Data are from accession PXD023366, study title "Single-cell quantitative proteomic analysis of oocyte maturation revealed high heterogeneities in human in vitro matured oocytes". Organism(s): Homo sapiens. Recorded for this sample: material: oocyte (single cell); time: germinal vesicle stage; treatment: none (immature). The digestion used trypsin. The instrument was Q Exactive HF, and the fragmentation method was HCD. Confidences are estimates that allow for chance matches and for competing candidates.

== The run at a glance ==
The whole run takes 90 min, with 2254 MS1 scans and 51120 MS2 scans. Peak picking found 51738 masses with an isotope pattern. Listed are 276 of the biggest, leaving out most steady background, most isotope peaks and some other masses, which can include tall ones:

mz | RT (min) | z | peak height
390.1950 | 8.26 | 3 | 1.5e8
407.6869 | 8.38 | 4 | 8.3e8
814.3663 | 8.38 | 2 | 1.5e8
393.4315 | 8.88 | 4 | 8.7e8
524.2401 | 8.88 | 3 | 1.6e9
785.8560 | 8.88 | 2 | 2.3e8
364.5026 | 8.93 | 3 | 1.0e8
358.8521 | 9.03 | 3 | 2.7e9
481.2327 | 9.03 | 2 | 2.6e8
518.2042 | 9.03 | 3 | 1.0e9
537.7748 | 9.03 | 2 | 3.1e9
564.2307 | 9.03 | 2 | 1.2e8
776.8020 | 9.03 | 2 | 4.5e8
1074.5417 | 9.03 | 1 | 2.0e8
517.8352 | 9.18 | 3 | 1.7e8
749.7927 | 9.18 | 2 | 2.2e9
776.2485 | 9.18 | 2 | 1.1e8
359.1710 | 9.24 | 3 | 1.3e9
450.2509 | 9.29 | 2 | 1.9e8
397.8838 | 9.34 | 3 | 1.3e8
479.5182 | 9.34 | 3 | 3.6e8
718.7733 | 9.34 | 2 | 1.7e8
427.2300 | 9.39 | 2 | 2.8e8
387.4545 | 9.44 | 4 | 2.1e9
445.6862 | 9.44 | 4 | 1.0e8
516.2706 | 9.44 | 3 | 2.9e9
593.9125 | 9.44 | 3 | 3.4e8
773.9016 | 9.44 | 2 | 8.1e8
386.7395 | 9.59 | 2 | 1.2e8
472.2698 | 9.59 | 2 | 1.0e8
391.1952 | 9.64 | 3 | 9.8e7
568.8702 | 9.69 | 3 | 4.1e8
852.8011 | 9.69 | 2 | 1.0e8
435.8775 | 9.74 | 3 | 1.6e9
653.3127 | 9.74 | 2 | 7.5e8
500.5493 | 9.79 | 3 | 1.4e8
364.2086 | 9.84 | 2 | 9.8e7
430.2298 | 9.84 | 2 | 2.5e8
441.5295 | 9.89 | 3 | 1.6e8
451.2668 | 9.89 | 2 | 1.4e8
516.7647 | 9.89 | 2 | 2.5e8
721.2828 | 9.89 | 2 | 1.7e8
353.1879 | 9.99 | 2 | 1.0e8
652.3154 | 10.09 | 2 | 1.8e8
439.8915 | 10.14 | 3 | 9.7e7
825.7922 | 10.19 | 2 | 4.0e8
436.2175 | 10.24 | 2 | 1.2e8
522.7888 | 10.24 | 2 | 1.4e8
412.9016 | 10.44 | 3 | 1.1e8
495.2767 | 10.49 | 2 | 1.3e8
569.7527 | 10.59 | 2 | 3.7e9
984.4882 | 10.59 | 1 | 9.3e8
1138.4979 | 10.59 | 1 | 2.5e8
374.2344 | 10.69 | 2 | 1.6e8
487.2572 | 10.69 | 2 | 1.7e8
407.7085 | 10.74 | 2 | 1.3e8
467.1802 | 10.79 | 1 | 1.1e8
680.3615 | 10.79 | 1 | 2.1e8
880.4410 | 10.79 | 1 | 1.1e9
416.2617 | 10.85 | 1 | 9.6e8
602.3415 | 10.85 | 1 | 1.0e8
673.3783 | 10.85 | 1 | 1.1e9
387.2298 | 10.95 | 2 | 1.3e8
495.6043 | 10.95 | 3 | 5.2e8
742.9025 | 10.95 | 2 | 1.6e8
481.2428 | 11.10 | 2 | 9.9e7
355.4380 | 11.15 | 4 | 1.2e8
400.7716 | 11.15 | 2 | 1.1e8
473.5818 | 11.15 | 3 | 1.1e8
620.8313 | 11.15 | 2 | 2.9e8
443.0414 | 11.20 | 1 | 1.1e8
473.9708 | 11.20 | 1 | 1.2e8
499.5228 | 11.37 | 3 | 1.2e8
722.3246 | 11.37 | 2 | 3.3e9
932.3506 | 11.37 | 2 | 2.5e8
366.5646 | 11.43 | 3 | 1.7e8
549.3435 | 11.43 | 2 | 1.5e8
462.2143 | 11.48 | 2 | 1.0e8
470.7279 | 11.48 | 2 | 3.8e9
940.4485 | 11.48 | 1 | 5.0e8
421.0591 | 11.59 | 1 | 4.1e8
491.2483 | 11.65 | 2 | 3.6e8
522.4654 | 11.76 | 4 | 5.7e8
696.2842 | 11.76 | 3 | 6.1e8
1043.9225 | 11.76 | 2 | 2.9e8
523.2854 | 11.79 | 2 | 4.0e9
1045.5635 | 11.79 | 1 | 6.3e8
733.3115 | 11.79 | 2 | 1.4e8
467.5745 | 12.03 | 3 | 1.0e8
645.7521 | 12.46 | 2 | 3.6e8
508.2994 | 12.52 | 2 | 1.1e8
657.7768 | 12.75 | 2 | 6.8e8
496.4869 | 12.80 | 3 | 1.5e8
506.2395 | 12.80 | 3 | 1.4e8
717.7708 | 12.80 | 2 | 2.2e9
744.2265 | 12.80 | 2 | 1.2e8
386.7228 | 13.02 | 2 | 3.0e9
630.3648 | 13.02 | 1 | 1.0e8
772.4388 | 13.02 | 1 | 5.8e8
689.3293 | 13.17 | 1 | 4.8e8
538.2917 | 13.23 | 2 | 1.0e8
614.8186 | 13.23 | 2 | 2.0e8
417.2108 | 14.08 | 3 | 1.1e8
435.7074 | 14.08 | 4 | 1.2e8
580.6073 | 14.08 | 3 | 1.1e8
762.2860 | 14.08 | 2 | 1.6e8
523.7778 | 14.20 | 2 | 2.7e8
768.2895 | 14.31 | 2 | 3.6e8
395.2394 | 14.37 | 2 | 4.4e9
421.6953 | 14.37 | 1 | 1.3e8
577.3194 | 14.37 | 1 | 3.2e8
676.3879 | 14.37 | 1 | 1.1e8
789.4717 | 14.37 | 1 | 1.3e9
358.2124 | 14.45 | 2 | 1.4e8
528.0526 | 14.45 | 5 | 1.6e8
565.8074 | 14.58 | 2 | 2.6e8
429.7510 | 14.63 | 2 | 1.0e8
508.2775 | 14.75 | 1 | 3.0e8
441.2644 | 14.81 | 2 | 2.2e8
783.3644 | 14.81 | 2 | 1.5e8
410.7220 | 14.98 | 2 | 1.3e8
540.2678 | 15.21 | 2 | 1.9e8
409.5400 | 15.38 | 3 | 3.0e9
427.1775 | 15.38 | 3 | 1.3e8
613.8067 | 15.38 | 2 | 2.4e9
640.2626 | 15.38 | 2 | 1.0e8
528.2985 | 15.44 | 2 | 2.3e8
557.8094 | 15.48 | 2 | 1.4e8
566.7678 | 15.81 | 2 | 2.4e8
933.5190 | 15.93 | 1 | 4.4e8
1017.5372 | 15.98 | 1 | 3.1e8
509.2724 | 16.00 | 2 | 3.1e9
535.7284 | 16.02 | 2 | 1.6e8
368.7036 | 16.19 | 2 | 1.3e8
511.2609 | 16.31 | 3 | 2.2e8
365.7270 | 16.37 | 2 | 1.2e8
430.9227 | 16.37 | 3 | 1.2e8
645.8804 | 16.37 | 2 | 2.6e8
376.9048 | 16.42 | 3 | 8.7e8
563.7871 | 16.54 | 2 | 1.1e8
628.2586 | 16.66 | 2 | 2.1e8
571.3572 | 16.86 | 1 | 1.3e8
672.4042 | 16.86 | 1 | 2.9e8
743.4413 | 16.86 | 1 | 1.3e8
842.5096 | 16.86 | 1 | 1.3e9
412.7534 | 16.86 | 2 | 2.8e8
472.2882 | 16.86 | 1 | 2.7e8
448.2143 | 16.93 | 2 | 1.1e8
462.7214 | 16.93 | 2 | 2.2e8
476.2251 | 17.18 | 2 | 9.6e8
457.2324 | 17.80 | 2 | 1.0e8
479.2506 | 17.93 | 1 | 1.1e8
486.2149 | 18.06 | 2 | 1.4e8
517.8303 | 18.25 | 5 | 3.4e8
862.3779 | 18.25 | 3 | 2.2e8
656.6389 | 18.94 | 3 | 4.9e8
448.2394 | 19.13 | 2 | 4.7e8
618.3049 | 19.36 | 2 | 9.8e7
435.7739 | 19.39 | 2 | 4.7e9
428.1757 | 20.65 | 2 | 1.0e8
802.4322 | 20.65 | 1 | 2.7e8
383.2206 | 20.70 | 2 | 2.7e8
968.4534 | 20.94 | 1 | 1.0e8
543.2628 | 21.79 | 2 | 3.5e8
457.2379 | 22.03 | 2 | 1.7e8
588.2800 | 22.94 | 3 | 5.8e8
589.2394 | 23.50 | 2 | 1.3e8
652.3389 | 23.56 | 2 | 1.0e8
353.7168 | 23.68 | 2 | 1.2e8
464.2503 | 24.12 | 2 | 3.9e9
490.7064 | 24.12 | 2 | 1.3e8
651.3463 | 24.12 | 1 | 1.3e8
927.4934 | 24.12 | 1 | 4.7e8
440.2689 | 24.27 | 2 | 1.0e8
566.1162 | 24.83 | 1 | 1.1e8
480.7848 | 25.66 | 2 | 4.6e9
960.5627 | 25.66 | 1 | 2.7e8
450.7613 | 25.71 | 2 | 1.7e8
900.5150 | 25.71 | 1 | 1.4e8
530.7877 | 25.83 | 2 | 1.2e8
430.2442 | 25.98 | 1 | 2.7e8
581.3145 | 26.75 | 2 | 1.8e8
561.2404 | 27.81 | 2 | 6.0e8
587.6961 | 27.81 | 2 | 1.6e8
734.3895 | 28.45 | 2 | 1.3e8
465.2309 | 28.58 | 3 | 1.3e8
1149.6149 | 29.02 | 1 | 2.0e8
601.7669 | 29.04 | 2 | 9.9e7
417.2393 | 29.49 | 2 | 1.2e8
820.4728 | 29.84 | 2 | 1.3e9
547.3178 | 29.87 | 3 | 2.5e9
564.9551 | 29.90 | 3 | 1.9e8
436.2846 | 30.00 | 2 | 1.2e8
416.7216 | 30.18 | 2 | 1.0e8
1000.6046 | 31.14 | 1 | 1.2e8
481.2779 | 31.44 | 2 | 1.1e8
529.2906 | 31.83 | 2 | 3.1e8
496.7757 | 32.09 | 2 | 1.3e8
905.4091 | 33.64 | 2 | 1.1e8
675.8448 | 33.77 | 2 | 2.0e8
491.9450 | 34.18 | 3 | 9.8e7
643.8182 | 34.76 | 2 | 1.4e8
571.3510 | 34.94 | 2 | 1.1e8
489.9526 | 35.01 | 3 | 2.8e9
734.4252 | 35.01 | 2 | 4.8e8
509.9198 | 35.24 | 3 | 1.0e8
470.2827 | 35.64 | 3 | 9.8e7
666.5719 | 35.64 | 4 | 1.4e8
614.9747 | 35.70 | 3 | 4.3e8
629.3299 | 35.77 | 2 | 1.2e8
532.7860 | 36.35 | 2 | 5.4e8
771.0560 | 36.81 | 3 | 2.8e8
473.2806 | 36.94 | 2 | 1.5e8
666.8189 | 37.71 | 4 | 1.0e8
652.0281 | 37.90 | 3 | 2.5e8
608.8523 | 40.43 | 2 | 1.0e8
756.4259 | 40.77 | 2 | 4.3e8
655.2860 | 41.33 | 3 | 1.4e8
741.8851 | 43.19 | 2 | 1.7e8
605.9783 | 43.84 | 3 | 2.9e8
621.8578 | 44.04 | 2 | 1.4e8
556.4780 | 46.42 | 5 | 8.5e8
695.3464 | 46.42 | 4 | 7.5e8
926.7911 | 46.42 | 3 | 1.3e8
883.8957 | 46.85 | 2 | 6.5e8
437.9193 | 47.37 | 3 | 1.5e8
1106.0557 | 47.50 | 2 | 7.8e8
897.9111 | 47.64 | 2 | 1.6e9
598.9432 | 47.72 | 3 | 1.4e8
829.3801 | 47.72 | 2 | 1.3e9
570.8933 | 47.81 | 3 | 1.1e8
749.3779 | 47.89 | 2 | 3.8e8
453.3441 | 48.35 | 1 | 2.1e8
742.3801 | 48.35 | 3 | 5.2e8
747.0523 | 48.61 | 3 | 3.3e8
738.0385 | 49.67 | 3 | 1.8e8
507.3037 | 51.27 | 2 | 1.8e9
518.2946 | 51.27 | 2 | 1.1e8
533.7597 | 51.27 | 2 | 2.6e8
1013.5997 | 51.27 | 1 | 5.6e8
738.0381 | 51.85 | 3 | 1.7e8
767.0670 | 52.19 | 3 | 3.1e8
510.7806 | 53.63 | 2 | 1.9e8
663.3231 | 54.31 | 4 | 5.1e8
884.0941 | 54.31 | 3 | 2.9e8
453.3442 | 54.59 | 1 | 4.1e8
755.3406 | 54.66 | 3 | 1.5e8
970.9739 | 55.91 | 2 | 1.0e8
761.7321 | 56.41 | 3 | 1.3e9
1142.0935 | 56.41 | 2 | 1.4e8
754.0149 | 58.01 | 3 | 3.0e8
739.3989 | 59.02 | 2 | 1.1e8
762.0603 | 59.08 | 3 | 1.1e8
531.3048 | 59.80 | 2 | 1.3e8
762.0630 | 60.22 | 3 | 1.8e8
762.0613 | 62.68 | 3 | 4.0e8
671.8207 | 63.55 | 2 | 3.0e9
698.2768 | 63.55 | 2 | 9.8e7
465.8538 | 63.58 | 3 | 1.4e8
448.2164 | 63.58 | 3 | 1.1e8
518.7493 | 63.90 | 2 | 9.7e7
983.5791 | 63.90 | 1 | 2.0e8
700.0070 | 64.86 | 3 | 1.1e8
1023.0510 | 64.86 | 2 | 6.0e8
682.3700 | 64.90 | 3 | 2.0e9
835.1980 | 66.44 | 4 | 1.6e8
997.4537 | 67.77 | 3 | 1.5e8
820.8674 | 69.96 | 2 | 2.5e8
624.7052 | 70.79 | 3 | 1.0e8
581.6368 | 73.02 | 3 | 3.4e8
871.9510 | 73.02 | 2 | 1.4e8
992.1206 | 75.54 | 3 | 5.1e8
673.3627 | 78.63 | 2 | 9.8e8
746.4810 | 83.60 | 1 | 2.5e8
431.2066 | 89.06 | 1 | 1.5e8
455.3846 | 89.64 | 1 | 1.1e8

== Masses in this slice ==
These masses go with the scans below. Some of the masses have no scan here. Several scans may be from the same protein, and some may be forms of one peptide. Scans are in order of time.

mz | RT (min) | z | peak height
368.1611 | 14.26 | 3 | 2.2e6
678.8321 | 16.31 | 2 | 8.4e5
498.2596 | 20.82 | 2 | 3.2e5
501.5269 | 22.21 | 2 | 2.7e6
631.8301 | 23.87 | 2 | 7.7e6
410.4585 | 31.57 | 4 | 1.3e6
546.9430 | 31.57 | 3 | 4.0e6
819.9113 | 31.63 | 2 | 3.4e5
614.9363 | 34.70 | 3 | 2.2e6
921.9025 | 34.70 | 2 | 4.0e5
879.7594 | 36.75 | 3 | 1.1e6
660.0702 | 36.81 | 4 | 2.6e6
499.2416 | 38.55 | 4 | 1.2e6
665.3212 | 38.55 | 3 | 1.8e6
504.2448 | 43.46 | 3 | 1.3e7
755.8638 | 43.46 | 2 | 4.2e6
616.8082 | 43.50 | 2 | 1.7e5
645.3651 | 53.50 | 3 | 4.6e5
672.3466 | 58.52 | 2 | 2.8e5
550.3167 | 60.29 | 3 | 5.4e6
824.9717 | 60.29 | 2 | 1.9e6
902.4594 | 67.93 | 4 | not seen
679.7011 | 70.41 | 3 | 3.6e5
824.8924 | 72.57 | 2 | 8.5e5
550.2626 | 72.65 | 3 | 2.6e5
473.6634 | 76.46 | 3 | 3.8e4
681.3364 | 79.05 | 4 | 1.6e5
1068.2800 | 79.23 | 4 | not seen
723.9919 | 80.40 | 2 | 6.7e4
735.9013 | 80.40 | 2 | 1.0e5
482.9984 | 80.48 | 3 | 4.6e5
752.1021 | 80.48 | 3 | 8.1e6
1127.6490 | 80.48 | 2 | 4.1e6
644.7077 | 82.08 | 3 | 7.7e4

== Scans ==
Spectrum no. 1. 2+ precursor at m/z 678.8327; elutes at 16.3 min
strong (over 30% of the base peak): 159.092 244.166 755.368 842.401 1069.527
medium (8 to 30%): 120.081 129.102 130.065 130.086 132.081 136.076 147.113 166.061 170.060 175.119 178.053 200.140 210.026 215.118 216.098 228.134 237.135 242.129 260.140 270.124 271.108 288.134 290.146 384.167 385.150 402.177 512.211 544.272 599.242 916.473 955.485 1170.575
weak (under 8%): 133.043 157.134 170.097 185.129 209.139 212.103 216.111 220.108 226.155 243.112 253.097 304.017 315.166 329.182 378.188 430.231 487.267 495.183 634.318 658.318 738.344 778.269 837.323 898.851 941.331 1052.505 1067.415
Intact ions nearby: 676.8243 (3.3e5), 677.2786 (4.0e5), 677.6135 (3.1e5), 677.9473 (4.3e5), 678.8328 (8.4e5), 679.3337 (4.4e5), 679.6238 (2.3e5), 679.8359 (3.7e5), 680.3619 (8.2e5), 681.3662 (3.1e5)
Interpreted peaks: 147.113 -> y1 +K, 244.166 -> y2 +P, 430.231 -> y4 +GE, 544.272 -> y6 +GG, 658.318 -> y7 +N, 755.368 -> y8 +P, 378.188 -> y8²⁺, 842.401 -> y9 +S, 955.485 -> y10 +L, 1069.527 -> y11 +N, 1170.575 -> y12 +T, 288.134 -> b2 +WT, 402.177 -> b3 +N, 129.102 -> y1-H2O, 130.086 -> y1-NH3, 226.155 -> y2-H2O, 738.344 -> y8-NH3, 1052.505 -> y11-NH3, 270.124 -> b2-H2O, 384.167 -> b3-H2O, 385.150 -> b3-NH3, 260.140 -> a2, 200.140 -> internal NL-CO, 212.103 -> internal PN, 216.098 -> internal TN, 228.134 -> internal NL, 315.166 -> internal NLS, 329.182 -> internal TNL, 512.211 -> internal PNGGGE, 159.092 -> imm(W)
Putative peptide: WTNLSPNGGGEPK
How sure: 99%
From: Superoxide dismutase [Mn], mitochondrial (SOD2, P04179)

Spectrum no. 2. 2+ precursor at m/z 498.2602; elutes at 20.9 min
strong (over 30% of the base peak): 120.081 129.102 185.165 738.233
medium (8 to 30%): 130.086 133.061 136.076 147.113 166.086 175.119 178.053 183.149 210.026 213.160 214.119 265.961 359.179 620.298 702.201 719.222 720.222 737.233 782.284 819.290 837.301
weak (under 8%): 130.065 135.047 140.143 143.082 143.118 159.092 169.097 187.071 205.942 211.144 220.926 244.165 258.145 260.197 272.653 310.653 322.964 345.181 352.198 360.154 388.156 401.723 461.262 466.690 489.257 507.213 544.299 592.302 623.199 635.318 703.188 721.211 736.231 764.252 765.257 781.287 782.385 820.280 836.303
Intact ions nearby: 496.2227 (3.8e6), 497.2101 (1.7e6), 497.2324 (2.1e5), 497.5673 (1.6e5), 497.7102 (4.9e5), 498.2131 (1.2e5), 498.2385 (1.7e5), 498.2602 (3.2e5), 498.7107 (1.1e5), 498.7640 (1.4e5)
Interpreted peaks: 166.086 -> y1 +F, 352.198 -> b3 +LTH, 489.257 -> b4 +H, 620.298 -> b5 +M, 310.653 -> b5²⁺, 359.179 -> b6²⁺ +P, 461.262 -> a4, 592.302 -> a5, 120.081 -> imm(F)
Putative peptide: LTHHMPLF
How sure: 70%
Other contenders: anything else (confidence 30%)
From: NACHT, LRR and PYD domains-containing protein 11 (NLRP11, P59045), if the peptide is right

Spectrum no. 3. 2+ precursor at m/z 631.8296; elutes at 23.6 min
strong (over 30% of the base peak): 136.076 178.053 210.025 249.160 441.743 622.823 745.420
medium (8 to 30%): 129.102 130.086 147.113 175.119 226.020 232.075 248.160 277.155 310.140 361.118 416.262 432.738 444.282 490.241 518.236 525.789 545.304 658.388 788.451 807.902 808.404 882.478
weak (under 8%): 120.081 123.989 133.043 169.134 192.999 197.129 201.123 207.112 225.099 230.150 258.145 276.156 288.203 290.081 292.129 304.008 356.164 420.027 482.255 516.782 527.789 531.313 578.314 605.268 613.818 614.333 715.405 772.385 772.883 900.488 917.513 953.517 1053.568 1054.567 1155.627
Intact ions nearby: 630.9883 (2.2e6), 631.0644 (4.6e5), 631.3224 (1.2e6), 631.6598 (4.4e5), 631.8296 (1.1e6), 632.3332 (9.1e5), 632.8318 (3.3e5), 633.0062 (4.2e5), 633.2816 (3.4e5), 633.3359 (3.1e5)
Interpreted peaks: 175.119 -> y1 +R, 288.203 -> y2 +L, 416.262 -> y3 +Q, 545.304 -> y4 +E, 658.388 -> y5 +L, 745.420 -> y6 +S, 882.478 -> y7 +H, 441.743 -> y7²⁺, 953.517 -> y8 +A, 525.789 -> y9²⁺ +P, 310.140 -> b3 +[Gln->pyro-Glu]-QTP, 518.236 -> b5 +AH, 605.268 -> b6 +S, 432.738 -> y7-H2O²⁺, 516.782 -> y9-H2O²⁺, 292.129 -> b3-H2O, 490.241 -> a5, 622.823 -> precursor-H2O²⁺
Putative peptide: [Gln->pyro-Glu]-QTPAHSLEQLR
How sure: 99%
From: Oocyte-expressed protein homolog (OOEP, A6NGQ2)

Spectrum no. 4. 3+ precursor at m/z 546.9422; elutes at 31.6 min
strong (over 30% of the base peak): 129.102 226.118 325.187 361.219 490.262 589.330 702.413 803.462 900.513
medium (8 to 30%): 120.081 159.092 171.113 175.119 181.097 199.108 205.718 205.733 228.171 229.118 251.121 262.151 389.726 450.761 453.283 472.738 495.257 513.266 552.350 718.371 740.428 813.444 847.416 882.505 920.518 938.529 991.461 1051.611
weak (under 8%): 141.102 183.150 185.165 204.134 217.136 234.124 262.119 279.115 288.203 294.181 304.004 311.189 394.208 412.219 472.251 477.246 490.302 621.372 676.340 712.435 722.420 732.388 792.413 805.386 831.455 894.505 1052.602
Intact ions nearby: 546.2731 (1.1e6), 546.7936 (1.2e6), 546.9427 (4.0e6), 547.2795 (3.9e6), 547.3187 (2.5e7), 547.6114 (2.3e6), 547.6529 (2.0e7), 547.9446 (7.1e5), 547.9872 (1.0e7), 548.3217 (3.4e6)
Interpreted peaks: 204.134 -> y2 +GK, 676.340 -> y6, 805.386 -> y7 +E, 991.461 -> y8 +W, 129.102 -> y1-H2O, 120.081 -> imm(F), 159.092 -> imm(W)
Putative peptide: KFMLQWESHTFGK
How sure: 90%
From: NACHT, LRR and PYD domains-containing protein 11 (NLRP11, P59045)
Probably co-isolated: KVPQVSTPTLVEVSR, charge 3, m/z 547.32; its peaks: 175.119 -> y1, 228.171 -> b2, 262.151 -> y2, 361.219 -> y3, 453.283 -> b4, 490.262 -> y4, 552.350 -> b5, 589.330 -> y5, 702.413 -> y6, 740.428 -> b7, 803.462 -> y7, 900.513 -> y8, 938.529 -> b9, 1051.611 -> b10

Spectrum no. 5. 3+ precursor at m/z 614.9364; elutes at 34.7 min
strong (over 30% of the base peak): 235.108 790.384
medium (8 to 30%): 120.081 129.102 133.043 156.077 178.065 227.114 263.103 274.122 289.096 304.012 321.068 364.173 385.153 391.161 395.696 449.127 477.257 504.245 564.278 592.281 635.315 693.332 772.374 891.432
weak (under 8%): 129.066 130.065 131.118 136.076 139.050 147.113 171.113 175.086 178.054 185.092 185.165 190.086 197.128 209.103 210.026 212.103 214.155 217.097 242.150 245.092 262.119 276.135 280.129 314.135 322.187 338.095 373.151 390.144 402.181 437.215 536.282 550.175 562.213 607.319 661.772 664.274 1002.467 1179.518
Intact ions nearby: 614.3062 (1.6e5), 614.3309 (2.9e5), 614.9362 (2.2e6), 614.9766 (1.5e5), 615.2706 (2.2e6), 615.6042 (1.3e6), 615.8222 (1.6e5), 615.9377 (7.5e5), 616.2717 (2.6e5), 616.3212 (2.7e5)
Interpreted peaks: 156.077 -> y1 +H, 227.114 -> y2 +A, 364.173 -> y3 +H, 477.257 -> y4 +L, 592.281 -> y5 +D, 693.332 -> y6 +T, 790.384 -> y7 +P, 395.696 -> y7²⁺, 891.432 -> y8 +T, 1179.518 -> y10 +C[Carbamidomethyl]Q, 263.103 -> b2 +DF, 391.161 -> b3 +Q, 504.245 -> b4 +L, 664.274 -> b5 +C[Carbamidomethyl], 209.103 -> y2-H2O, 772.374 -> y7-H2O, 437.215 -> y8-H2O²⁺, 1002.467 -> y9-NH3, 661.772 -> y11-NH3²⁺, 245.092 -> b2-H2O, 373.151 -> b3-H2O, 235.108 -> a2, 214.155 -> internal QL-CO, 242.150 -> internal QL, 274.122 -> internal LC[Carbamidomethyl], 276.135 -> internal FQ, 289.096 -> internal C[Carbamidomethyl]Q, 314.135 -> internal PTD, 321.068 -> internal C[Carbamidomethyl]C[Carbamidomethyl], 322.187 -> internal LHA, 390.144 -> internal C[Carbamidomethyl]QT, 402.181 -> internal QLC[Carbamidomethyl], 449.127 -> internal C[Carbamidomethyl]C[Carbamidomethyl]Q, 550.175 -> internal C[Carbamidomethyl]C[Carbamidomethyl]QT, 562.213 -> internal QLC[Carbamidomethyl]C[Carbamidomethyl], 564.278 -> internal PTDLH, 635.315 -> internal PTDLHA, 120.081 -> imm(F), 133.043 -> imm(C(cam))
Putative peptide: DFQLC[Carbamidomethyl]C[Carbamidomethyl]QTPTDLHAH
How sure: 99%
From: NACHT, LRR and PYD domains-containing protein 11 (NLRP11, P59045)

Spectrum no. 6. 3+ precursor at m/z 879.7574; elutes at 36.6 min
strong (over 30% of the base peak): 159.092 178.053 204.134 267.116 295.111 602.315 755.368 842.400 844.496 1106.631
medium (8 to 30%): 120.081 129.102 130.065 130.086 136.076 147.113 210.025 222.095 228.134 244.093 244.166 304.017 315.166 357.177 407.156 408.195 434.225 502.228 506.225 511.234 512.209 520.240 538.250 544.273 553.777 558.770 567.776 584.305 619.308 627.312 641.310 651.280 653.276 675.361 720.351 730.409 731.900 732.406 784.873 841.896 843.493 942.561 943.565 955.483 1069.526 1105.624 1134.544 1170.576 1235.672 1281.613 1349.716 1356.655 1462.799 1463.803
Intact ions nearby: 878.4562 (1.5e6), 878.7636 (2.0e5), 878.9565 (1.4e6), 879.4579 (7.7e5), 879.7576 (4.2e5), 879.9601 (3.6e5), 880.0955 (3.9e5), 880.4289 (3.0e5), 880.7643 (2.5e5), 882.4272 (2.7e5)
Compared with scan 1, this peptide measures about 1280.60 Da heavier. The peaks in common include scan 1's y1, y2, y6, y8, y9, y10, y11 and y12.
Interpreted peaks: 147.113 -> y1 +K, 244.166 -> y2 +P, 544.273 -> y6, 755.368 -> y8 +PN, 842.400 -> y9 +S, 955.483 -> y10 +L, 1069.526 -> y11 +N, 1170.576 -> y12 +T, 1356.655 -> y13 +W, 511.234 -> b10²⁺, 1134.544 -> b11 +I, 567.776 -> b11²⁺, 1281.613 -> b12 +F, 641.310 -> b12²⁺, 784.873 -> b14²⁺ +WT, 841.896 -> b15²⁺ +N, 129.102 -> y1-H2O, 130.086 -> y1-NH3, 502.228 -> b10-H2O²⁺, 558.770 -> b11-H2O²⁺, 244.093 -> internal GGE, 315.166 -> internal NLS, 512.209 -> internal PNGGGE, 120.081 -> imm(F), 159.092 -> imm(W)
Putative peptide: FNGGGHINHSIFWTNLSPNGGGEPK
How sure: 90%
From: Superoxide dismutase [Mn], mitochondrial (SOD2, P04179)
Probably co-isolated: MYLNEYVLKPATEGK, charge 2, m/z 878.45; its peaks: 204.134 -> y2, 295.111 -> b2, 408.195 -> b3, 434.225 -> y4, 602.315 -> y6, 651.280 -> b5, 730.409 -> y7, 843.493 -> y8, 942.561 -> y9, 1105.624 -> y10

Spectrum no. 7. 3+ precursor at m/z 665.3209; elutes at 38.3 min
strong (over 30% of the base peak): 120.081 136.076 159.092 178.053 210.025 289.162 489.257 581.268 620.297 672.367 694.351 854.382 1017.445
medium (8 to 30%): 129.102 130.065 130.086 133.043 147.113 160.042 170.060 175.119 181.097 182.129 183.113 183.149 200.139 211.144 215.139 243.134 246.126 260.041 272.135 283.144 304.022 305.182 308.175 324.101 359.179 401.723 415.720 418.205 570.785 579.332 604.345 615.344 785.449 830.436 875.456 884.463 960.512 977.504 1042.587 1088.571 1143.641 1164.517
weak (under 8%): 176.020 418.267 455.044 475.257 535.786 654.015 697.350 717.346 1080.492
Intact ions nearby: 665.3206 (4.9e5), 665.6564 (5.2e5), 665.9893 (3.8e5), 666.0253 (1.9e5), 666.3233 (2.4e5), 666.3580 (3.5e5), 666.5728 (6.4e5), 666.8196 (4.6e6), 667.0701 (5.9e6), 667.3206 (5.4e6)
Interpreted peaks: 175.119 -> y1 +R, 289.162 -> y2 +N, 418.205 -> y3 +E, 581.268 -> y4 +Y, 694.351 -> y5 +L, 854.382 -> y6 +C[Carbamidomethyl], 1017.445 -> y7 +Y, 1164.517 -> y8 +F, 215.139 -> b2 +LT, 489.257 -> b4 +HH, 620.297 -> b5 +M, 717.346 -> b6 +P, 359.179 -> b6²⁺, 830.436 -> b7 +L, 415.720 -> b7²⁺, 977.504 -> b8 +F, 570.785 -> b9²⁺ +Y, 272.135 -> y2-NH3, 183.149 -> internal PL-CO, 211.144 -> internal PL, 324.101 -> internal YC[Carbamidomethyl], 120.081 -> imm(F), 133.043 -> imm(C(cam)), 136.076 -> imm(Y)
Putative peptide: LTHHMPLFYC[Carbamidomethyl]LYENR
How sure: 99%
From: NACHT, LRR and PYD domains-containing protein 11 (NLRP11, P59045)
Probably co-isolated: LEQDQLWIGTK, charge 2, m/z 665.86; its peaks: 147.113 -> y1, 243.134 -> b2, 305.182 -> y3, 418.267 -> y4, 604.345 -> y5, 960.512 -> y8, 1088.571 -> y9

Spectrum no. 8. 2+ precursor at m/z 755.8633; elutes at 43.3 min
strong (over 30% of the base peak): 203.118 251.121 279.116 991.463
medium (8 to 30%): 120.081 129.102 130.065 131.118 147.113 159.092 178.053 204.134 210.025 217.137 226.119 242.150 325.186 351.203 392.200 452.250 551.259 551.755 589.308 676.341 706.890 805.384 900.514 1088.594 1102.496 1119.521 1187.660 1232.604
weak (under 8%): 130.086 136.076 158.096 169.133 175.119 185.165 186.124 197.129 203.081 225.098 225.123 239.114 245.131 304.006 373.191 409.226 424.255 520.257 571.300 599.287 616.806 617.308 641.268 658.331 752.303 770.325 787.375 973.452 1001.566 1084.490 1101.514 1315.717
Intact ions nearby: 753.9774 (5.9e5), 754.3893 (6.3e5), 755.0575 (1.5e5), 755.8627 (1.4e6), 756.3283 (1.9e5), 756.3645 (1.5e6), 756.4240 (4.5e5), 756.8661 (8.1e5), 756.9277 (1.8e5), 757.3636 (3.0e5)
Against scan 4, the neutral mass is about 128.09 Da lighter. The peaks in common include scan 4's y2, y6, y7 and y8.
Interpreted peaks: 147.113 -> y1 +K, 204.134 -> y2 +G, 351.203 -> y3 +F, 452.250 -> y4 +T, 589.308 -> y5 +H, 676.341 -> y6 +S, 805.384 -> y7 +E, 991.463 -> y8 +W, 1119.521 -> y9 +Q, 1232.604 -> y10 +L, 616.806 -> y10²⁺, 279.116 -> b2 +FM, 392.200 -> b3 +L, 520.257 -> b4 +Q, 129.102 -> y1-H2O, 130.086 -> y1-NH3, 186.124 -> y2-H2O, 571.300 -> y5-H2O, 658.331 -> y6-H2O, 787.375 -> y7-H2O, 973.452 -> y8-H2O, 1101.514 -> y9-H2O, 1102.496 -> y9-NH3, 551.259 -> y9-H2O²⁺, 551.755 -> y9-NH3²⁺, 251.121 -> a2, 217.137 -> internal ML-CO, 225.098 -> internal SH, 239.114 -> internal HT, 242.150 -> internal LQ, 245.131 -> internal ML, 373.191 -> internal MLQ, 120.081 -> imm(F), 159.092 -> imm(W), 617.308 -> y10²⁺+i
Putative peptide: FMLQWESHTFGK
How sure: 99%
From: NACHT, LRR and PYD domains-containing protein 11 (NLRP11, P59045)

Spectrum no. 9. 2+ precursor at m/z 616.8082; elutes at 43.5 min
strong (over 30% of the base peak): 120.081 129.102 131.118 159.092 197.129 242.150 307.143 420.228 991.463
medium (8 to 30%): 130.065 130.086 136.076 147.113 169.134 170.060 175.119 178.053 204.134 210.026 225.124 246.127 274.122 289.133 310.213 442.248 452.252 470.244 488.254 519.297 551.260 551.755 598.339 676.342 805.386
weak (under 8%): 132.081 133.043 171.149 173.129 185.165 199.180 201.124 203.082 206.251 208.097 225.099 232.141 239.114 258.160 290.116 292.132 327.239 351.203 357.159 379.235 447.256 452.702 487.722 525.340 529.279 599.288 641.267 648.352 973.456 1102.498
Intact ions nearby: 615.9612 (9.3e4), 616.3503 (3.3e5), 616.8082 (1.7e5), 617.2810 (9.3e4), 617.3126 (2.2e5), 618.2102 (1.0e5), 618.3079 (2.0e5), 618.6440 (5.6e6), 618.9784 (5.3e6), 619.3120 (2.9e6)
Relative to scan 8, the neutral mass is about 278.11 Da lighter. Shared peaks include that scan's y1, y2, y3, y4, y6, y7 and y8. Moved by the same mass: that scan's b4 to 242.150 (b2 here).
Interpreted peaks: 147.113 -> y1 +K, 204.134 -> y2 +G, 351.203 -> y3 +F, 452.252 -> y4 +T, 676.342 -> y6 +SH, 805.386 -> y7 +E, 991.463 -> y8 +W, 242.150 -> b2 +LQ, 129.102 -> y1-H2O, 130.086 -> y1-NH3, 973.456 -> y8-H2O, 487.722 -> y8-NH3²⁺, 1102.498 -> y9-NH3, 551.260 -> y9-H2O²⁺, 551.755 -> y9-NH3²⁺, 225.124 -> b2-NH3, 120.081 -> imm(F), 159.092 -> imm(W)
Putative peptide: LQWESHTFGK
How sure: 99%
From: NACHT, LRR and PYD domains-containing protein 11 (NLRP11, P59045)

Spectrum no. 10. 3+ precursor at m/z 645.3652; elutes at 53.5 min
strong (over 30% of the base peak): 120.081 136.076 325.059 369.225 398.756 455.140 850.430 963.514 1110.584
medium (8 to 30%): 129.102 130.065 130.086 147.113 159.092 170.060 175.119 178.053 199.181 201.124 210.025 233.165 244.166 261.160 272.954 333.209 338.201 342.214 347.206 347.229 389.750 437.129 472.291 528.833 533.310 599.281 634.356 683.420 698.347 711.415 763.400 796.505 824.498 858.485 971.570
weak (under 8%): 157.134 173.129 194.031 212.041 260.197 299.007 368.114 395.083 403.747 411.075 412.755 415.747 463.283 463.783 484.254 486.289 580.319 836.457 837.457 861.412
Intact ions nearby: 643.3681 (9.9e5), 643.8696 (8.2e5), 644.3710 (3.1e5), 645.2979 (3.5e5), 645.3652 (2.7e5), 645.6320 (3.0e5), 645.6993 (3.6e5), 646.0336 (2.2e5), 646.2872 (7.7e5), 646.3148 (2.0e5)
Interpreted peaks: 147.113 -> y1 +K, 260.197 -> y2 +L, 347.229 -> y3 +S, 533.310 -> y4 +W, 634.356 -> y5 +T, 763.400 -> y6 +E, 850.430 -> y7 +S, 963.514 -> y8 +L, 1110.584 -> y9 +F, 711.415 -> b6, 824.498 -> b7 +I, 412.755 -> b7²⁺, 971.570 -> b8 +F, 486.289 -> b8²⁺, 129.102 -> y1-H2O, 130.086 -> y1-NH3, 580.319 -> b5-H2O, 347.206 -> b6-H2O²⁺, 403.747 -> b7-H2O²⁺, 683.420 -> a6, 796.505 -> a7, 120.081 -> imm(F), 159.092 -> imm(W)
Putative peptide: ERKPSLIFLSETWSLK
How sure: 99%
From: NACHT, LRR and PYD domains-containing protein 11 (NLRP11, P59045)

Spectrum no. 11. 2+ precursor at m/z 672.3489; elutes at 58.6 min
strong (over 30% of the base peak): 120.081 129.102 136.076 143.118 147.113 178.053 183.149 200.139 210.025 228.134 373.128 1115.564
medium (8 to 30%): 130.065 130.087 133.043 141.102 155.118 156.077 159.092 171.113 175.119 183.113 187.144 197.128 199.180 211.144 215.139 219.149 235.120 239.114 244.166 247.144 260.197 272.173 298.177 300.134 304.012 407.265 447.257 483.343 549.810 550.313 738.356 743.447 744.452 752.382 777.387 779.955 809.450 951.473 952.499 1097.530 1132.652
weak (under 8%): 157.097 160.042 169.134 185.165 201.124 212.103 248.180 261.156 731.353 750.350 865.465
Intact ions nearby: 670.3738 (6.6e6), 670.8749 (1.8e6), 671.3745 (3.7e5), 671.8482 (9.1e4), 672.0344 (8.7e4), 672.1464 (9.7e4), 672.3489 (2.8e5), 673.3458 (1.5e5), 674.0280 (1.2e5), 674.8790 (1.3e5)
Interpreted peaks: 147.113 -> y1 +K, 260.197 -> y2 +L, 407.265 -> y3 +F, 752.382 -> y6 +SEE, 865.465 -> y7 +I, 952.499 -> y8 +S, 1115.564 -> y9 +Y, 228.134 -> b2 +NI, 129.102 -> y1-H2O, 130.087 -> y1-NH3, 200.139 -> a2, 120.081 -> imm(F), 136.076 -> imm(Y)
Putative peptide: NIYSISEEFLK isolated at M+1
How sure: 99%
From: Tudor domain-containing protein 6 (TDRD6, O60522)

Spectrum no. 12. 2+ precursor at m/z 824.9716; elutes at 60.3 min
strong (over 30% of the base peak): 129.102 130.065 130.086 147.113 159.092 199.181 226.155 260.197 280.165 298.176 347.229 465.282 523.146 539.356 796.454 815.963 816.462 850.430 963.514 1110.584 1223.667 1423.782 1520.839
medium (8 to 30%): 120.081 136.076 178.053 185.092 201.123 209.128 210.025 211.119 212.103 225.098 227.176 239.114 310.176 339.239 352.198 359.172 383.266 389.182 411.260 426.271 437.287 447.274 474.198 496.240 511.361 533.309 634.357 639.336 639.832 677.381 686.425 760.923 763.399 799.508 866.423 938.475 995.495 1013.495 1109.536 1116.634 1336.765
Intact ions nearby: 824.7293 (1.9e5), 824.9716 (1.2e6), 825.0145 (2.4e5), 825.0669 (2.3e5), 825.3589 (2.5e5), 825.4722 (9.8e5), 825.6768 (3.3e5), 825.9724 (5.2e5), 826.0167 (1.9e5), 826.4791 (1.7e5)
Relative to scan 10, the neutral mass is about 285.15 Da lighter. Shared peaks include that scan's y2, y3, y4, y5, y6, y7, y8 and y9. Moved by the same mass: that scan's b6 to 426.271 (b4 here), b7 to 539.356 (b5 here), b8 to 686.425 (b6 here).
Interpreted peaks: 147.113 -> y1 +K, 260.197 -> y2 +L, 347.229 -> y3 +S, 533.309 -> y4 +W, 634.357 -> y5 +T, 763.399 -> y6 +E, 850.430 -> y7 +S, 963.514 -> y8 +L, 1110.584 -> y9 +F, 1223.667 -> y10 +I, 1423.782 -> y12 +SL, 1520.839 -> y13 +P, 760.923 -> y13²⁺, 226.155 -> b2 +KP, 426.271 -> b4 +SL, 539.356 -> b5 +I, 686.425 -> b6 +F, 799.508 -> b7 +L, 1116.634 -> b10 +SET, 129.102 -> y1-H2O, 130.086 -> y1-NH3, 209.128 -> b2-NH3, 511.361 -> a5, 815.963 -> precursor-H2O²⁺, 816.462 -> precursor-NH3²⁺, 185.092 -> internal PS, 199.181 -> internal LI-CO, 201.123 -> internal SL, 227.176 -> internal LI, 280.165 -> internal PSL-H2O, 298.176 -> internal PSL, 411.260 -> internal PSLI, 120.081 -> imm(F), 159.092 -> imm(W)
Putative peptide: KPSLIFLSETWSLK
How sure: 99%
From: NACHT, LRR and PYD domains-containing protein 11 (NLRP11, P59045)

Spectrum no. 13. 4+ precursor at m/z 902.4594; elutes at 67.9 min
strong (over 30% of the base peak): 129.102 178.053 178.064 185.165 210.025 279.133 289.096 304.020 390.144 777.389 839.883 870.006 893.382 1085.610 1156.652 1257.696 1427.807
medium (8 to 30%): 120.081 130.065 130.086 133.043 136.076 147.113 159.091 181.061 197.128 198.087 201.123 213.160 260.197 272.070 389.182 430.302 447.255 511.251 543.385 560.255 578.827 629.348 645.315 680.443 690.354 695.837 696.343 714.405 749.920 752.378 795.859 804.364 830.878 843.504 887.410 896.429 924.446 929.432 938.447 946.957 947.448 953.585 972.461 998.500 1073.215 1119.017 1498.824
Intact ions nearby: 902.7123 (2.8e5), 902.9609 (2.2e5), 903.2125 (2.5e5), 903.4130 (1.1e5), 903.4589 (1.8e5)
Interpreted peaks: 147.113 -> y1 +K, 260.197 -> y2 +L, 430.302 -> y4 +GL, 543.385 -> y5 +L, 680.443 -> y6 +H, 843.504 -> y7 +Y, 1085.610 -> y9 +NQ, 1156.652 -> y10 +A, 578.827 -> y10²⁺, 1257.696 -> y11 +T, 629.348 -> y11²⁺, 1427.807 -> y13 +GL, 714.405 -> y13²⁺, 1498.824 -> y14 +A, 749.920 -> y14²⁺, 1073.215 -> y30³⁺, 289.096 -> b2 +C[Carbamidomethyl]Q, 390.144 -> b3 +T, 804.364 -> b14²⁺, 839.883 -> b15²⁺ +A, 560.255 -> b15³⁺, 896.429 -> b16²⁺ +L, 946.957 -> b17²⁺ +T, 1119.017 -> b21²⁺, 129.102 -> y1-H2O, 130.086 -> y1-NH3, 272.070 -> b2-NH3, 795.859 -> b14-NH3²⁺, 830.878 -> b15-H2O²⁺, 887.410 -> b16-H2O²⁺, 938.447 -> b17-NH3²⁺, 133.043 -> a1, 120.081 -> imm(F), 136.076 -> imm(Y)
Putative peptide: C[Carbamidomethyl]QTPTDLHAHFLADALTSEAGLTANQYHLGLLK
How sure: 99%
From: NACHT, LRR and PYD domains-containing protein 11 (NLRP11, P59045)

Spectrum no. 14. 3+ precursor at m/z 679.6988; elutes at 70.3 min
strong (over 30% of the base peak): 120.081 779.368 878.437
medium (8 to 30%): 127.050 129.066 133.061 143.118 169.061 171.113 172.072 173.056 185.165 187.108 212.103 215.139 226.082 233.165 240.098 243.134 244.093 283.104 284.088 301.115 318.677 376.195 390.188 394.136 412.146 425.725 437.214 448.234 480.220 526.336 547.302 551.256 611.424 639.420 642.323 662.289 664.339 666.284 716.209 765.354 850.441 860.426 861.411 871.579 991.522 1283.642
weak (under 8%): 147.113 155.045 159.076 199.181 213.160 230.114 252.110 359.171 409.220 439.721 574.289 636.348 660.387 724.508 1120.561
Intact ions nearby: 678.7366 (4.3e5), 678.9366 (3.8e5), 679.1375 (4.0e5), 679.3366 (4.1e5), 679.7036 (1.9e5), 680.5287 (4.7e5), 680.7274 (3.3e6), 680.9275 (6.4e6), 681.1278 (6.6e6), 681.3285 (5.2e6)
Interpreted peaks: 448.234 -> y4, 547.302 -> y5 +V, 660.387 -> y6 +L, 1283.642 -> y11, 642.323 -> y11²⁺, 159.076 -> b2 +AS, 230.114 -> b3 +A, 212.103 -> b3-H2O
Putative peptide: ASAALQLVHEDEILVGLCR
How sure: 90%
From: NACHT, LRR and PYD domains-containing protein 11 (NLRP11, P59045)

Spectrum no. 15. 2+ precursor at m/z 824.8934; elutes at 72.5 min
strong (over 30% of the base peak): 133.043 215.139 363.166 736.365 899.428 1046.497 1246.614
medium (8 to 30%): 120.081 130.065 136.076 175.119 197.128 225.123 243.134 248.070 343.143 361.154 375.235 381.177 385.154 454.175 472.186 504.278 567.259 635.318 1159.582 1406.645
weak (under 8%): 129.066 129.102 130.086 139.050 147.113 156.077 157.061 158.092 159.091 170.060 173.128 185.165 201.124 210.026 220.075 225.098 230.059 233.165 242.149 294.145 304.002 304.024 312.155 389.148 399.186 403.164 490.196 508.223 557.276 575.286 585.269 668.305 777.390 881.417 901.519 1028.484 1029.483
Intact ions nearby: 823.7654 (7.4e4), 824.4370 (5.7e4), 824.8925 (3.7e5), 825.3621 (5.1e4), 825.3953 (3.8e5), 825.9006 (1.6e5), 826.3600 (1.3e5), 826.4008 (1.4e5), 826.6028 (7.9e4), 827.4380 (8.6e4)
Interpreted peaks: 175.119 -> y1 +R, 375.235 -> y3 +SL, 504.278 -> y4 +E, 635.318 -> y5 +M, 736.365 -> y6 +T, 899.428 -> y7 +Y, 1046.497 -> y8 +F, 1159.582 -> y9 +L, 1246.614 -> y10 +S, 1406.645 -> y11 +C[Carbamidomethyl], 243.134 -> b2 +EI, 403.164 -> b3 +C[Carbamidomethyl], 490.196 -> b4 +S, 158.092 -> y1-NH3, 881.417 -> y7-H2O, 1028.484 -> y8-H2O, 225.123 -> b2-H2O, 385.154 -> b3-H2O, 472.186 -> b4-H2O, 585.269 -> b5-H2O, 215.139 -> a2, 173.128 -> internal SL-CO, 201.124 -> internal SL, 220.075 -> internal C[Carbamidomethyl]S-CO, 230.059 -> internal C[Carbamidomethyl]S-H2O, 248.070 -> internal C[Carbamidomethyl]S, 343.143 -> internal IC[Carbamidomethyl]S-H2O, 361.154 -> internal IC[Carbamidomethyl]S, 508.223 -> internal C[Carbamidomethyl]SLF, 120.081 -> imm(F), 133.043 -> imm(C(cam)), 136.076 -> imm(Y), 1029.483 -> y8-H2O+i
Putative peptide: EIC[Carbamidomethyl]SLFYTMESLR
How sure: 99%
From: NACHT, LRR and PYD domains-containing protein 11 (NLRP11, P59045)

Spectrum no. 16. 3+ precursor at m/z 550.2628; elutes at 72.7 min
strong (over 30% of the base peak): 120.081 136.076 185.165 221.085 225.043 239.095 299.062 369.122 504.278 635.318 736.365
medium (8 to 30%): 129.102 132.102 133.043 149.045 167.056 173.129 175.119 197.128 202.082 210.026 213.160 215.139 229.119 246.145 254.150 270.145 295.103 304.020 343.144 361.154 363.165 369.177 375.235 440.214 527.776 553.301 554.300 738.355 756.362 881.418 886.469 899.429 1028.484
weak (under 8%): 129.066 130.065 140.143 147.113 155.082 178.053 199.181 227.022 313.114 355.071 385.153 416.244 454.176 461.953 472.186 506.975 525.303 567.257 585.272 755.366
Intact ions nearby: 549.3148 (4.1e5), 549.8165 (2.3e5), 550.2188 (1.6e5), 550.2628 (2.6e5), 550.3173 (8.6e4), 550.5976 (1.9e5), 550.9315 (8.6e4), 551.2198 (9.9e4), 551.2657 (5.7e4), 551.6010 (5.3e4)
Same neutral mass as scan 15, in a different charge state and at about the same time. Shared peaks include scan 15's y1, y3, y4, y5, y6 and y7.
Interpreted peaks: 175.119 -> y1 +R, 375.235 -> y3 +SL, 504.278 -> y4 +E, 635.318 -> y5 +M, 736.365 -> y6 +T, 899.429 -> y7 +Y, 881.418 -> y7-H2O, 1028.484 -> y8-H2O, 385.153 -> b3-H2O, 472.186 -> b4-H2O, 585.272 -> b5-H2O, 215.139 -> a2, 343.144 -> internal IC[Carbamidomethyl]S-H2O, 361.154 -> internal IC[Carbamidomethyl]S, 120.081 -> imm(F), 133.043 -> imm(C(cam)), 136.076 -> imm(Y)
Putative peptide: EIC[Carbamidomethyl]SLFYTMESLR
How sure: 99%
From: NACHT, LRR and PYD domains-containing protein 11 (NLRP11, P59045)

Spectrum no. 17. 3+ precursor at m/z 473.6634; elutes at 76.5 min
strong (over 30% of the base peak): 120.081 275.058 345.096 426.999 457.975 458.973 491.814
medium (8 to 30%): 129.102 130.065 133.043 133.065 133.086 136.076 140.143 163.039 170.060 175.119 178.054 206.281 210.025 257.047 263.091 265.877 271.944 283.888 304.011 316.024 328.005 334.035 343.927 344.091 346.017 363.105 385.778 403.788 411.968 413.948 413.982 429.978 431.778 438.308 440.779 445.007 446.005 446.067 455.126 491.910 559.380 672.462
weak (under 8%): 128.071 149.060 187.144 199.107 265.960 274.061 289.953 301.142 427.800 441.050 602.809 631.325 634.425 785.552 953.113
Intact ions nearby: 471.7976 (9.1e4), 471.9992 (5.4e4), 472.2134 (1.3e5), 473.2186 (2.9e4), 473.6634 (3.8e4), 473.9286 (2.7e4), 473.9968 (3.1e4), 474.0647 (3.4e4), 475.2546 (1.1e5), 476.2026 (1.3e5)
Interpreted peaks: 187.144 -> y3²⁺ +LLK, 559.380 -> y5 +VS, 672.462 -> y6 +L, 785.552 -> y7 +L, 438.308 -> b4, 634.425 -> b6 +PV, 129.102 -> y1-H2O
Putative peptide: KVPIPVLLVSLLK
How sure: 55%
Other contenders: anything else (confidence 45%)
From: NACHT, LRR and PYD domains-containing protein 11 (NLRP11, P59045), if the peptide is right

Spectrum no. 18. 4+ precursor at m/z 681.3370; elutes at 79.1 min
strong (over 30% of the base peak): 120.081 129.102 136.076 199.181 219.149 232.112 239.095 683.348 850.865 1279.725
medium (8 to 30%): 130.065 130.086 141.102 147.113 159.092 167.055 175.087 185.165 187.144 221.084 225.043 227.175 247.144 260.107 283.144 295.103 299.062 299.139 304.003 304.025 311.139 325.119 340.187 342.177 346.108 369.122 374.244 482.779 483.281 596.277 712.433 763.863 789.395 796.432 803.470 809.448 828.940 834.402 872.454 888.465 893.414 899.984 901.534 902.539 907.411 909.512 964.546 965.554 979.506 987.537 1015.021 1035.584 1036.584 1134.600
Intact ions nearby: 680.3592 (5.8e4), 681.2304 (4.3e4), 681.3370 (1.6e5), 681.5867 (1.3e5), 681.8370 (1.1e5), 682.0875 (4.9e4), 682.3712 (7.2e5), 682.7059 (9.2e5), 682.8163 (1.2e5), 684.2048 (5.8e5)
Interpreted peaks: none made
Putative peptide: not identified

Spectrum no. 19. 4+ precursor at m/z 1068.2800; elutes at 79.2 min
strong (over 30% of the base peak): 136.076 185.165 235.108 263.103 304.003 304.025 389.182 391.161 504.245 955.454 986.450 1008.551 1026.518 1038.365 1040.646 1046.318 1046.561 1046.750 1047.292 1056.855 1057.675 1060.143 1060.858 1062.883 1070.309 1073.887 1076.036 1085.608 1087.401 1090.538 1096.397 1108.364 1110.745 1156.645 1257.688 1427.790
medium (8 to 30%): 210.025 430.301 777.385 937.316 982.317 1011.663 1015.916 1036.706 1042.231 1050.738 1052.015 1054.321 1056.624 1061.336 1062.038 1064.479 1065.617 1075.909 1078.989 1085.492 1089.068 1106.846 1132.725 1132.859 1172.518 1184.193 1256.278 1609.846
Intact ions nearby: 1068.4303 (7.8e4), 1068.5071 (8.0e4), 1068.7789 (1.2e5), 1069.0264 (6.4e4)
Against scan 13, this peptide measures about 663.28 Da heavier. Recurring here: scan 13's y4, y9, y10, y11 and y13.
Interpreted peaks: 430.301 -> y4, 1085.608 -> y9, 1156.645 -> y10 +A, 1257.688 -> y11 +T, 1427.790 -> y13 +GL, 1256.278 -> y34³⁺, 263.103 -> b2 +DF, 391.161 -> b3 +Q, 504.245 -> b4 +L, 1609.846 -> y15-H2O, 235.108 -> a2, 136.076 -> imm(Y)
Putative peptide: DFQLC[Carbamidomethyl]C[Carbamidomethyl]QTPTDLHAHFLADALTSEAGLTANQYHLGLLK
How sure: 60%
Other contenders: anything else (confidence 40%)
From: NACHT, LRR and PYD domains-containing protein 11 (NLRP11, P59045), if the peptide is right

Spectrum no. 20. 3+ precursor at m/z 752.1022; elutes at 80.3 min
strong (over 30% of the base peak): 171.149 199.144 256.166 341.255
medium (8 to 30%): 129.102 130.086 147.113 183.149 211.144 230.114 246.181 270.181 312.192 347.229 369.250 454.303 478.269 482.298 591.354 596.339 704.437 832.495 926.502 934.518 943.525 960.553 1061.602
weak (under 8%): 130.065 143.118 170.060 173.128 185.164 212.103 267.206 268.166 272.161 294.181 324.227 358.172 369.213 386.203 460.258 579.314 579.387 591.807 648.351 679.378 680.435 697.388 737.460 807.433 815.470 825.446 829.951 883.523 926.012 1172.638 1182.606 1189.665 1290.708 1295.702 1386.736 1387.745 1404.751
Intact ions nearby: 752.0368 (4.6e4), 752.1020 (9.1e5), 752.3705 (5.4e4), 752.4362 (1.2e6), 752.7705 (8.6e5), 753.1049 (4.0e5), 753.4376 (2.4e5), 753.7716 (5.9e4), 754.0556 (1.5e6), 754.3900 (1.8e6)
Interpreted peaks: 147.113 -> y1 +K, 246.181 -> y2 +V, 347.229 -> y3 +T, 478.269 -> y4 +M, 591.354 -> y5 +L, 704.437 -> y6 +L, 832.495 -> y7 +Q, 960.553 -> y8 +Q, 1061.602 -> y9 +T, 1189.665 -> y10 +Q, 1290.708 -> y11 +T, 1404.751 -> y12 +N, 943.525 -> y17²⁺, 199.144 -> b2 +VV, 256.166 -> b3 +G, 369.250 -> b4 +L, 579.387 -> b6 +PL, 680.435 -> b7 +T, 737.460 -> b8 +G, 129.102 -> y1-H2O, 130.086 -> y1-NH3, 460.258 -> y4-H2O, 815.470 -> y7-NH3, 1172.638 -> y10-NH3, 1386.736 -> y12-H2O, 829.951 -> y15-NH3²⁺, 934.518 -> y17-H2O²⁺, 171.149 -> a2, 341.255 -> a4, 183.149 -> internal LP-CO, 211.144 -> internal LP, 212.103 -> internal TQ-H2O, 230.114 -> internal TQ, 268.166 -> internal GLP, 270.181 -> internal VGL, 272.161 -> internal LTG, 294.181 -> internal PLT-H2O, 312.192 -> internal PLT, 324.227 -> internal LPL, 358.172 -> internal QTQ, 369.213 -> internal PLTG, 386.203 -> internal TGLN, 482.298 -> internal PLTGL, 596.339 -> internal PLTGLN, 1387.745 -> y12-H2O+i
Putative peptide: VVGLPLTGLNTQTQQLLMTVK
How sure: 99%
From: NACHT, LRR and PYD domains-containing protein 11 (NLRP11, P59045)

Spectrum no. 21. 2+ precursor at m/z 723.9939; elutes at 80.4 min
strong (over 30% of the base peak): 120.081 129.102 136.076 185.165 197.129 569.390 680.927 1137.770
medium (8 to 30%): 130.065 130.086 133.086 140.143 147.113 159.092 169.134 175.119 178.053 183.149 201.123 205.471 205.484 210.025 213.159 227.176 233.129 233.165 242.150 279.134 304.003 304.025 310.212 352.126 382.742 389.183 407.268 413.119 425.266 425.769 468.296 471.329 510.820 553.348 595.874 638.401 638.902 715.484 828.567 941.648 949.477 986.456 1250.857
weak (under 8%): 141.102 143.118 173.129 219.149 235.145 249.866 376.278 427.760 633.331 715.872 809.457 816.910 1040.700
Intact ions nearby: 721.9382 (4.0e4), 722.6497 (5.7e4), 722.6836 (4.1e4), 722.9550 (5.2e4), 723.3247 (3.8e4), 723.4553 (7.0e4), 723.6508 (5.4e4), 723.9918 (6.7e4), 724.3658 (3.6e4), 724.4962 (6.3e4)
Interpreted peaks: 175.119 -> y1 +R, 715.484 -> y6, 828.567 -> y7 +L, 941.648 -> y8 +L, 471.329 -> y8²⁺, 1137.770 -> y10 +PV, 569.390 -> y10²⁺, 1250.857 -> y11 +I, 197.129 -> b2 +VP, 310.212 -> b3 +I, 407.268 -> b4 +P, 169.134 -> a2
Putative peptide: VPIPVLLVSLLKR
How sure: 99%
From: NACHT, LRR and PYD domains-containing protein 11 (NLRP11, P59045)

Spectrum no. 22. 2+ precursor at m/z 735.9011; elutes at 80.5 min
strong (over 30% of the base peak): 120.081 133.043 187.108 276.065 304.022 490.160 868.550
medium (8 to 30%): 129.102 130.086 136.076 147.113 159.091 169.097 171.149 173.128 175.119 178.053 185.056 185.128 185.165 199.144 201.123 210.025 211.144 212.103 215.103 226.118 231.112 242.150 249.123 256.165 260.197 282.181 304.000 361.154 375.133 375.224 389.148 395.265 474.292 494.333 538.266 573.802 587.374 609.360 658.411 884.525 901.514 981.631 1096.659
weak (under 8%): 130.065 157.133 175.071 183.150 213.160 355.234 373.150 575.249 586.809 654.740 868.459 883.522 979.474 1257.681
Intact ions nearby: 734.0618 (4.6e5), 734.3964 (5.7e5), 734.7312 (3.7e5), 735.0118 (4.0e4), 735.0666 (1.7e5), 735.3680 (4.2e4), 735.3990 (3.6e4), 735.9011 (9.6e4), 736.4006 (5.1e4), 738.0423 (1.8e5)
Interpreted peaks: 147.113 -> y1 +K, 260.197 -> y2 +L, 375.224 -> y3 +D, 474.292 -> y4 +V, 587.374 -> y5 +I, 658.411 -> y6 +A, 868.550 -> y8 +PL, 981.631 -> y9 +I, 1096.659 -> y10 +D, 215.103 -> b2 +DV, 375.133 -> b3 +C[Carbamidomethyl], 490.160 -> b4 +D, 129.102 -> y1-H2O, 130.086 -> y1-NH3, 187.108 -> a2, 282.181 -> internal PLA, 389.148 -> internal C[Carbamidomethyl]DI, 395.265 -> internal IPLA, 494.333 -> internal PLAIV, 609.360 -> internal PLAIVD, 133.043 -> imm(C(cam))
Putative peptide: DVC[Carbamidomethyl]DIPLAIVDLK
How sure: 99%
From: Tudor domain-containing protein 6 (TDRD6, O60522)

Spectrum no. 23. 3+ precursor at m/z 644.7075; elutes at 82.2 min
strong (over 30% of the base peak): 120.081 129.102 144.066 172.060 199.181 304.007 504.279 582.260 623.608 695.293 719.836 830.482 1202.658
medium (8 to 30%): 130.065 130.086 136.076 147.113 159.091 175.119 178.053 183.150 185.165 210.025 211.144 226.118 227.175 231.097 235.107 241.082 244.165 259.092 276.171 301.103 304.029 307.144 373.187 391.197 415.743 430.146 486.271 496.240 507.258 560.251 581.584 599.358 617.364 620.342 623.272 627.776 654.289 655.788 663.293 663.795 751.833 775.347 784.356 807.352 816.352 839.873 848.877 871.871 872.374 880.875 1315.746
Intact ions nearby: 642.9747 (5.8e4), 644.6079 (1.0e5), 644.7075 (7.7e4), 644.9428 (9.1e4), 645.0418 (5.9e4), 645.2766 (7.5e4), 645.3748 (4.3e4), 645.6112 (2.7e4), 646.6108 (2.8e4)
Interpreted peaks: 147.113 -> y1 +K, 507.258 -> y4 +QMT, 620.342 -> y5 +I, 830.482 -> y7 +PL, 415.743 -> y7²⁺, 1202.658 -> y10 +PQF, 1315.746 -> y11 +L, 227.175 -> b2 +IL, 617.364 -> b5 +DFK, 129.102 -> y1-H2O, 130.086 -> y1-NH3, 599.358 -> b5-H2O, 199.181 -> a2, 373.187 -> internal PQF, 391.197 -> internal DFK, 486.271 -> internal LPQF, 504.279 -> internal LDFK, 120.081 -> imm(F)
Putative peptide: ILDFKLPQFPLIQMTK
How sure: 90%
From: NACHT, LRR and PYD domains-containing protein 11 (NLRP11, P59045)

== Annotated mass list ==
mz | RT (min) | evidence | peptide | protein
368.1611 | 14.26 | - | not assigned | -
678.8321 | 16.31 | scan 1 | WTNLSPNGGGEPK | SOD2
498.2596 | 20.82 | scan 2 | LTHHMPLF (uncertain) | NLRP11, if the peptide is right
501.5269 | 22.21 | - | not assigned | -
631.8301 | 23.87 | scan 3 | [Gln->pyro-Glu]-QTPAHSLEQLR | OOEP
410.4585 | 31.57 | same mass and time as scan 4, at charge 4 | KFMLQWESHTFGK | NLRP11
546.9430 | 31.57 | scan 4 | KFMLQWESHTFGK | NLRP11
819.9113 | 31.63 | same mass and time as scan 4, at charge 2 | KFMLQWESHTFGK | NLRP11
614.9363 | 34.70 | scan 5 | DFQLC[Carbamidomethyl]C[Carbamidomethyl]QTPTDLHAH | NLRP11
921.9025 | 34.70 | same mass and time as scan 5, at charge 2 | DFQLC[Carbamidomethyl]C[Carbamidomethyl]QTPTDLHAH | NLRP11
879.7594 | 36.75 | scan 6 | FNGGGHINHSIFWTNLSPNGGGEPK | SOD2
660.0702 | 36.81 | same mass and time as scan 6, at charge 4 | FNGGGHINHSIFWTNLSPNGGGEPK | SOD2
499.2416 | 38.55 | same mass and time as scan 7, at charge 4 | LTHHMPLFYC[Carbamidomethyl]LYENR | NLRP11
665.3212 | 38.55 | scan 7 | LTHHMPLFYC[Carbamidomethyl]LYENR | NLRP11
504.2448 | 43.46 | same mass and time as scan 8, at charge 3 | FMLQWESHTFGK | NLRP11
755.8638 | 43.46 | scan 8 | FMLQWESHTFGK | NLRP11
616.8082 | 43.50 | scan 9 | LQWESHTFGK | NLRP11
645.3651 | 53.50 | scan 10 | ERKPSLIFLSETWSLK | NLRP11
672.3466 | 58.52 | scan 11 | NIYSISEEFLK isolated at M+1 | TDRD6
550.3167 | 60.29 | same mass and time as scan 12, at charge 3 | KPSLIFLSETWSLK | NLRP11
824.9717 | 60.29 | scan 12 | KPSLIFLSETWSLK | NLRP11
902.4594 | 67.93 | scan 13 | C[Carbamidomethyl]QTPTDLHAHFLADALTSEAGLTANQYHLGLLK | NLRP11
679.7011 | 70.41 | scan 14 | ASAALQLVHEDEILVGLCR | NLRP11
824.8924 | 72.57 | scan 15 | EIC[Carbamidomethyl]SLFYTMESLR | NLRP11
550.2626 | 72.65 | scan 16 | EIC[Carbamidomethyl]SLFYTMESLR | NLRP11
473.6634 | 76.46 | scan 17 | KVPIPVLLVSLLK (uncertain) | NLRP11, if the peptide is right
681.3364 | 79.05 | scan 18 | not assigned | -
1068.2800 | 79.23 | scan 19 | DFQLC[Carbamidomethyl]C[Carbamidomethyl]QTPTDLHAHFLADALTSEAGLTANQYHLGLLK (uncertain) | NLRP11, if the peptide is right
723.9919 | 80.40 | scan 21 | VPIPVLLVSLLKR | NLRP11
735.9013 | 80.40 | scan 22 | DVC[Carbamidomethyl]DIPLAIVDLK | TDRD6
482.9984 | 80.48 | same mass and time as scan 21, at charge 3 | VPIPVLLVSLLKR | NLRP11
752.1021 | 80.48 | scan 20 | VVGLPLTGLNTQTQQLLMTVK | NLRP11
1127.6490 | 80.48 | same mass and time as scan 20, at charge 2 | VVGLPLTGLNTQTQQLLMTVK | NLRP11
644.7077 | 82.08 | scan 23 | ILDFKLPQFPLIQMTK | NLRP11

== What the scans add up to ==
- Scans 1 and 6: 2 peptides of Superoxide dismutase [Mn], mitochondrial (SOD2, P04179). These scans cover residues 90-114 of its 222 residues.
- Scans 4, 5, 7, 8, 9, 10, 12, 13, 14, 15, 16, 20, 21 and 23: 13 peptides of NACHT, LRR and PYD domains-containing protein 11 (NLRP11, P59045). These scans cover residues 34-49, 103-115, 253-265, 319-337, 358-395, 539-553, 624-636 and 950-986 of its 1033 residues. Scans 2, 17 and 19 may belong here too.
- Scans 11 and 22: 2 peptides of Tudor domain-containing protein 6 (TDRD6, O60522). These scans cover residues 864-874 and 1673-1685 of its 2096 residues.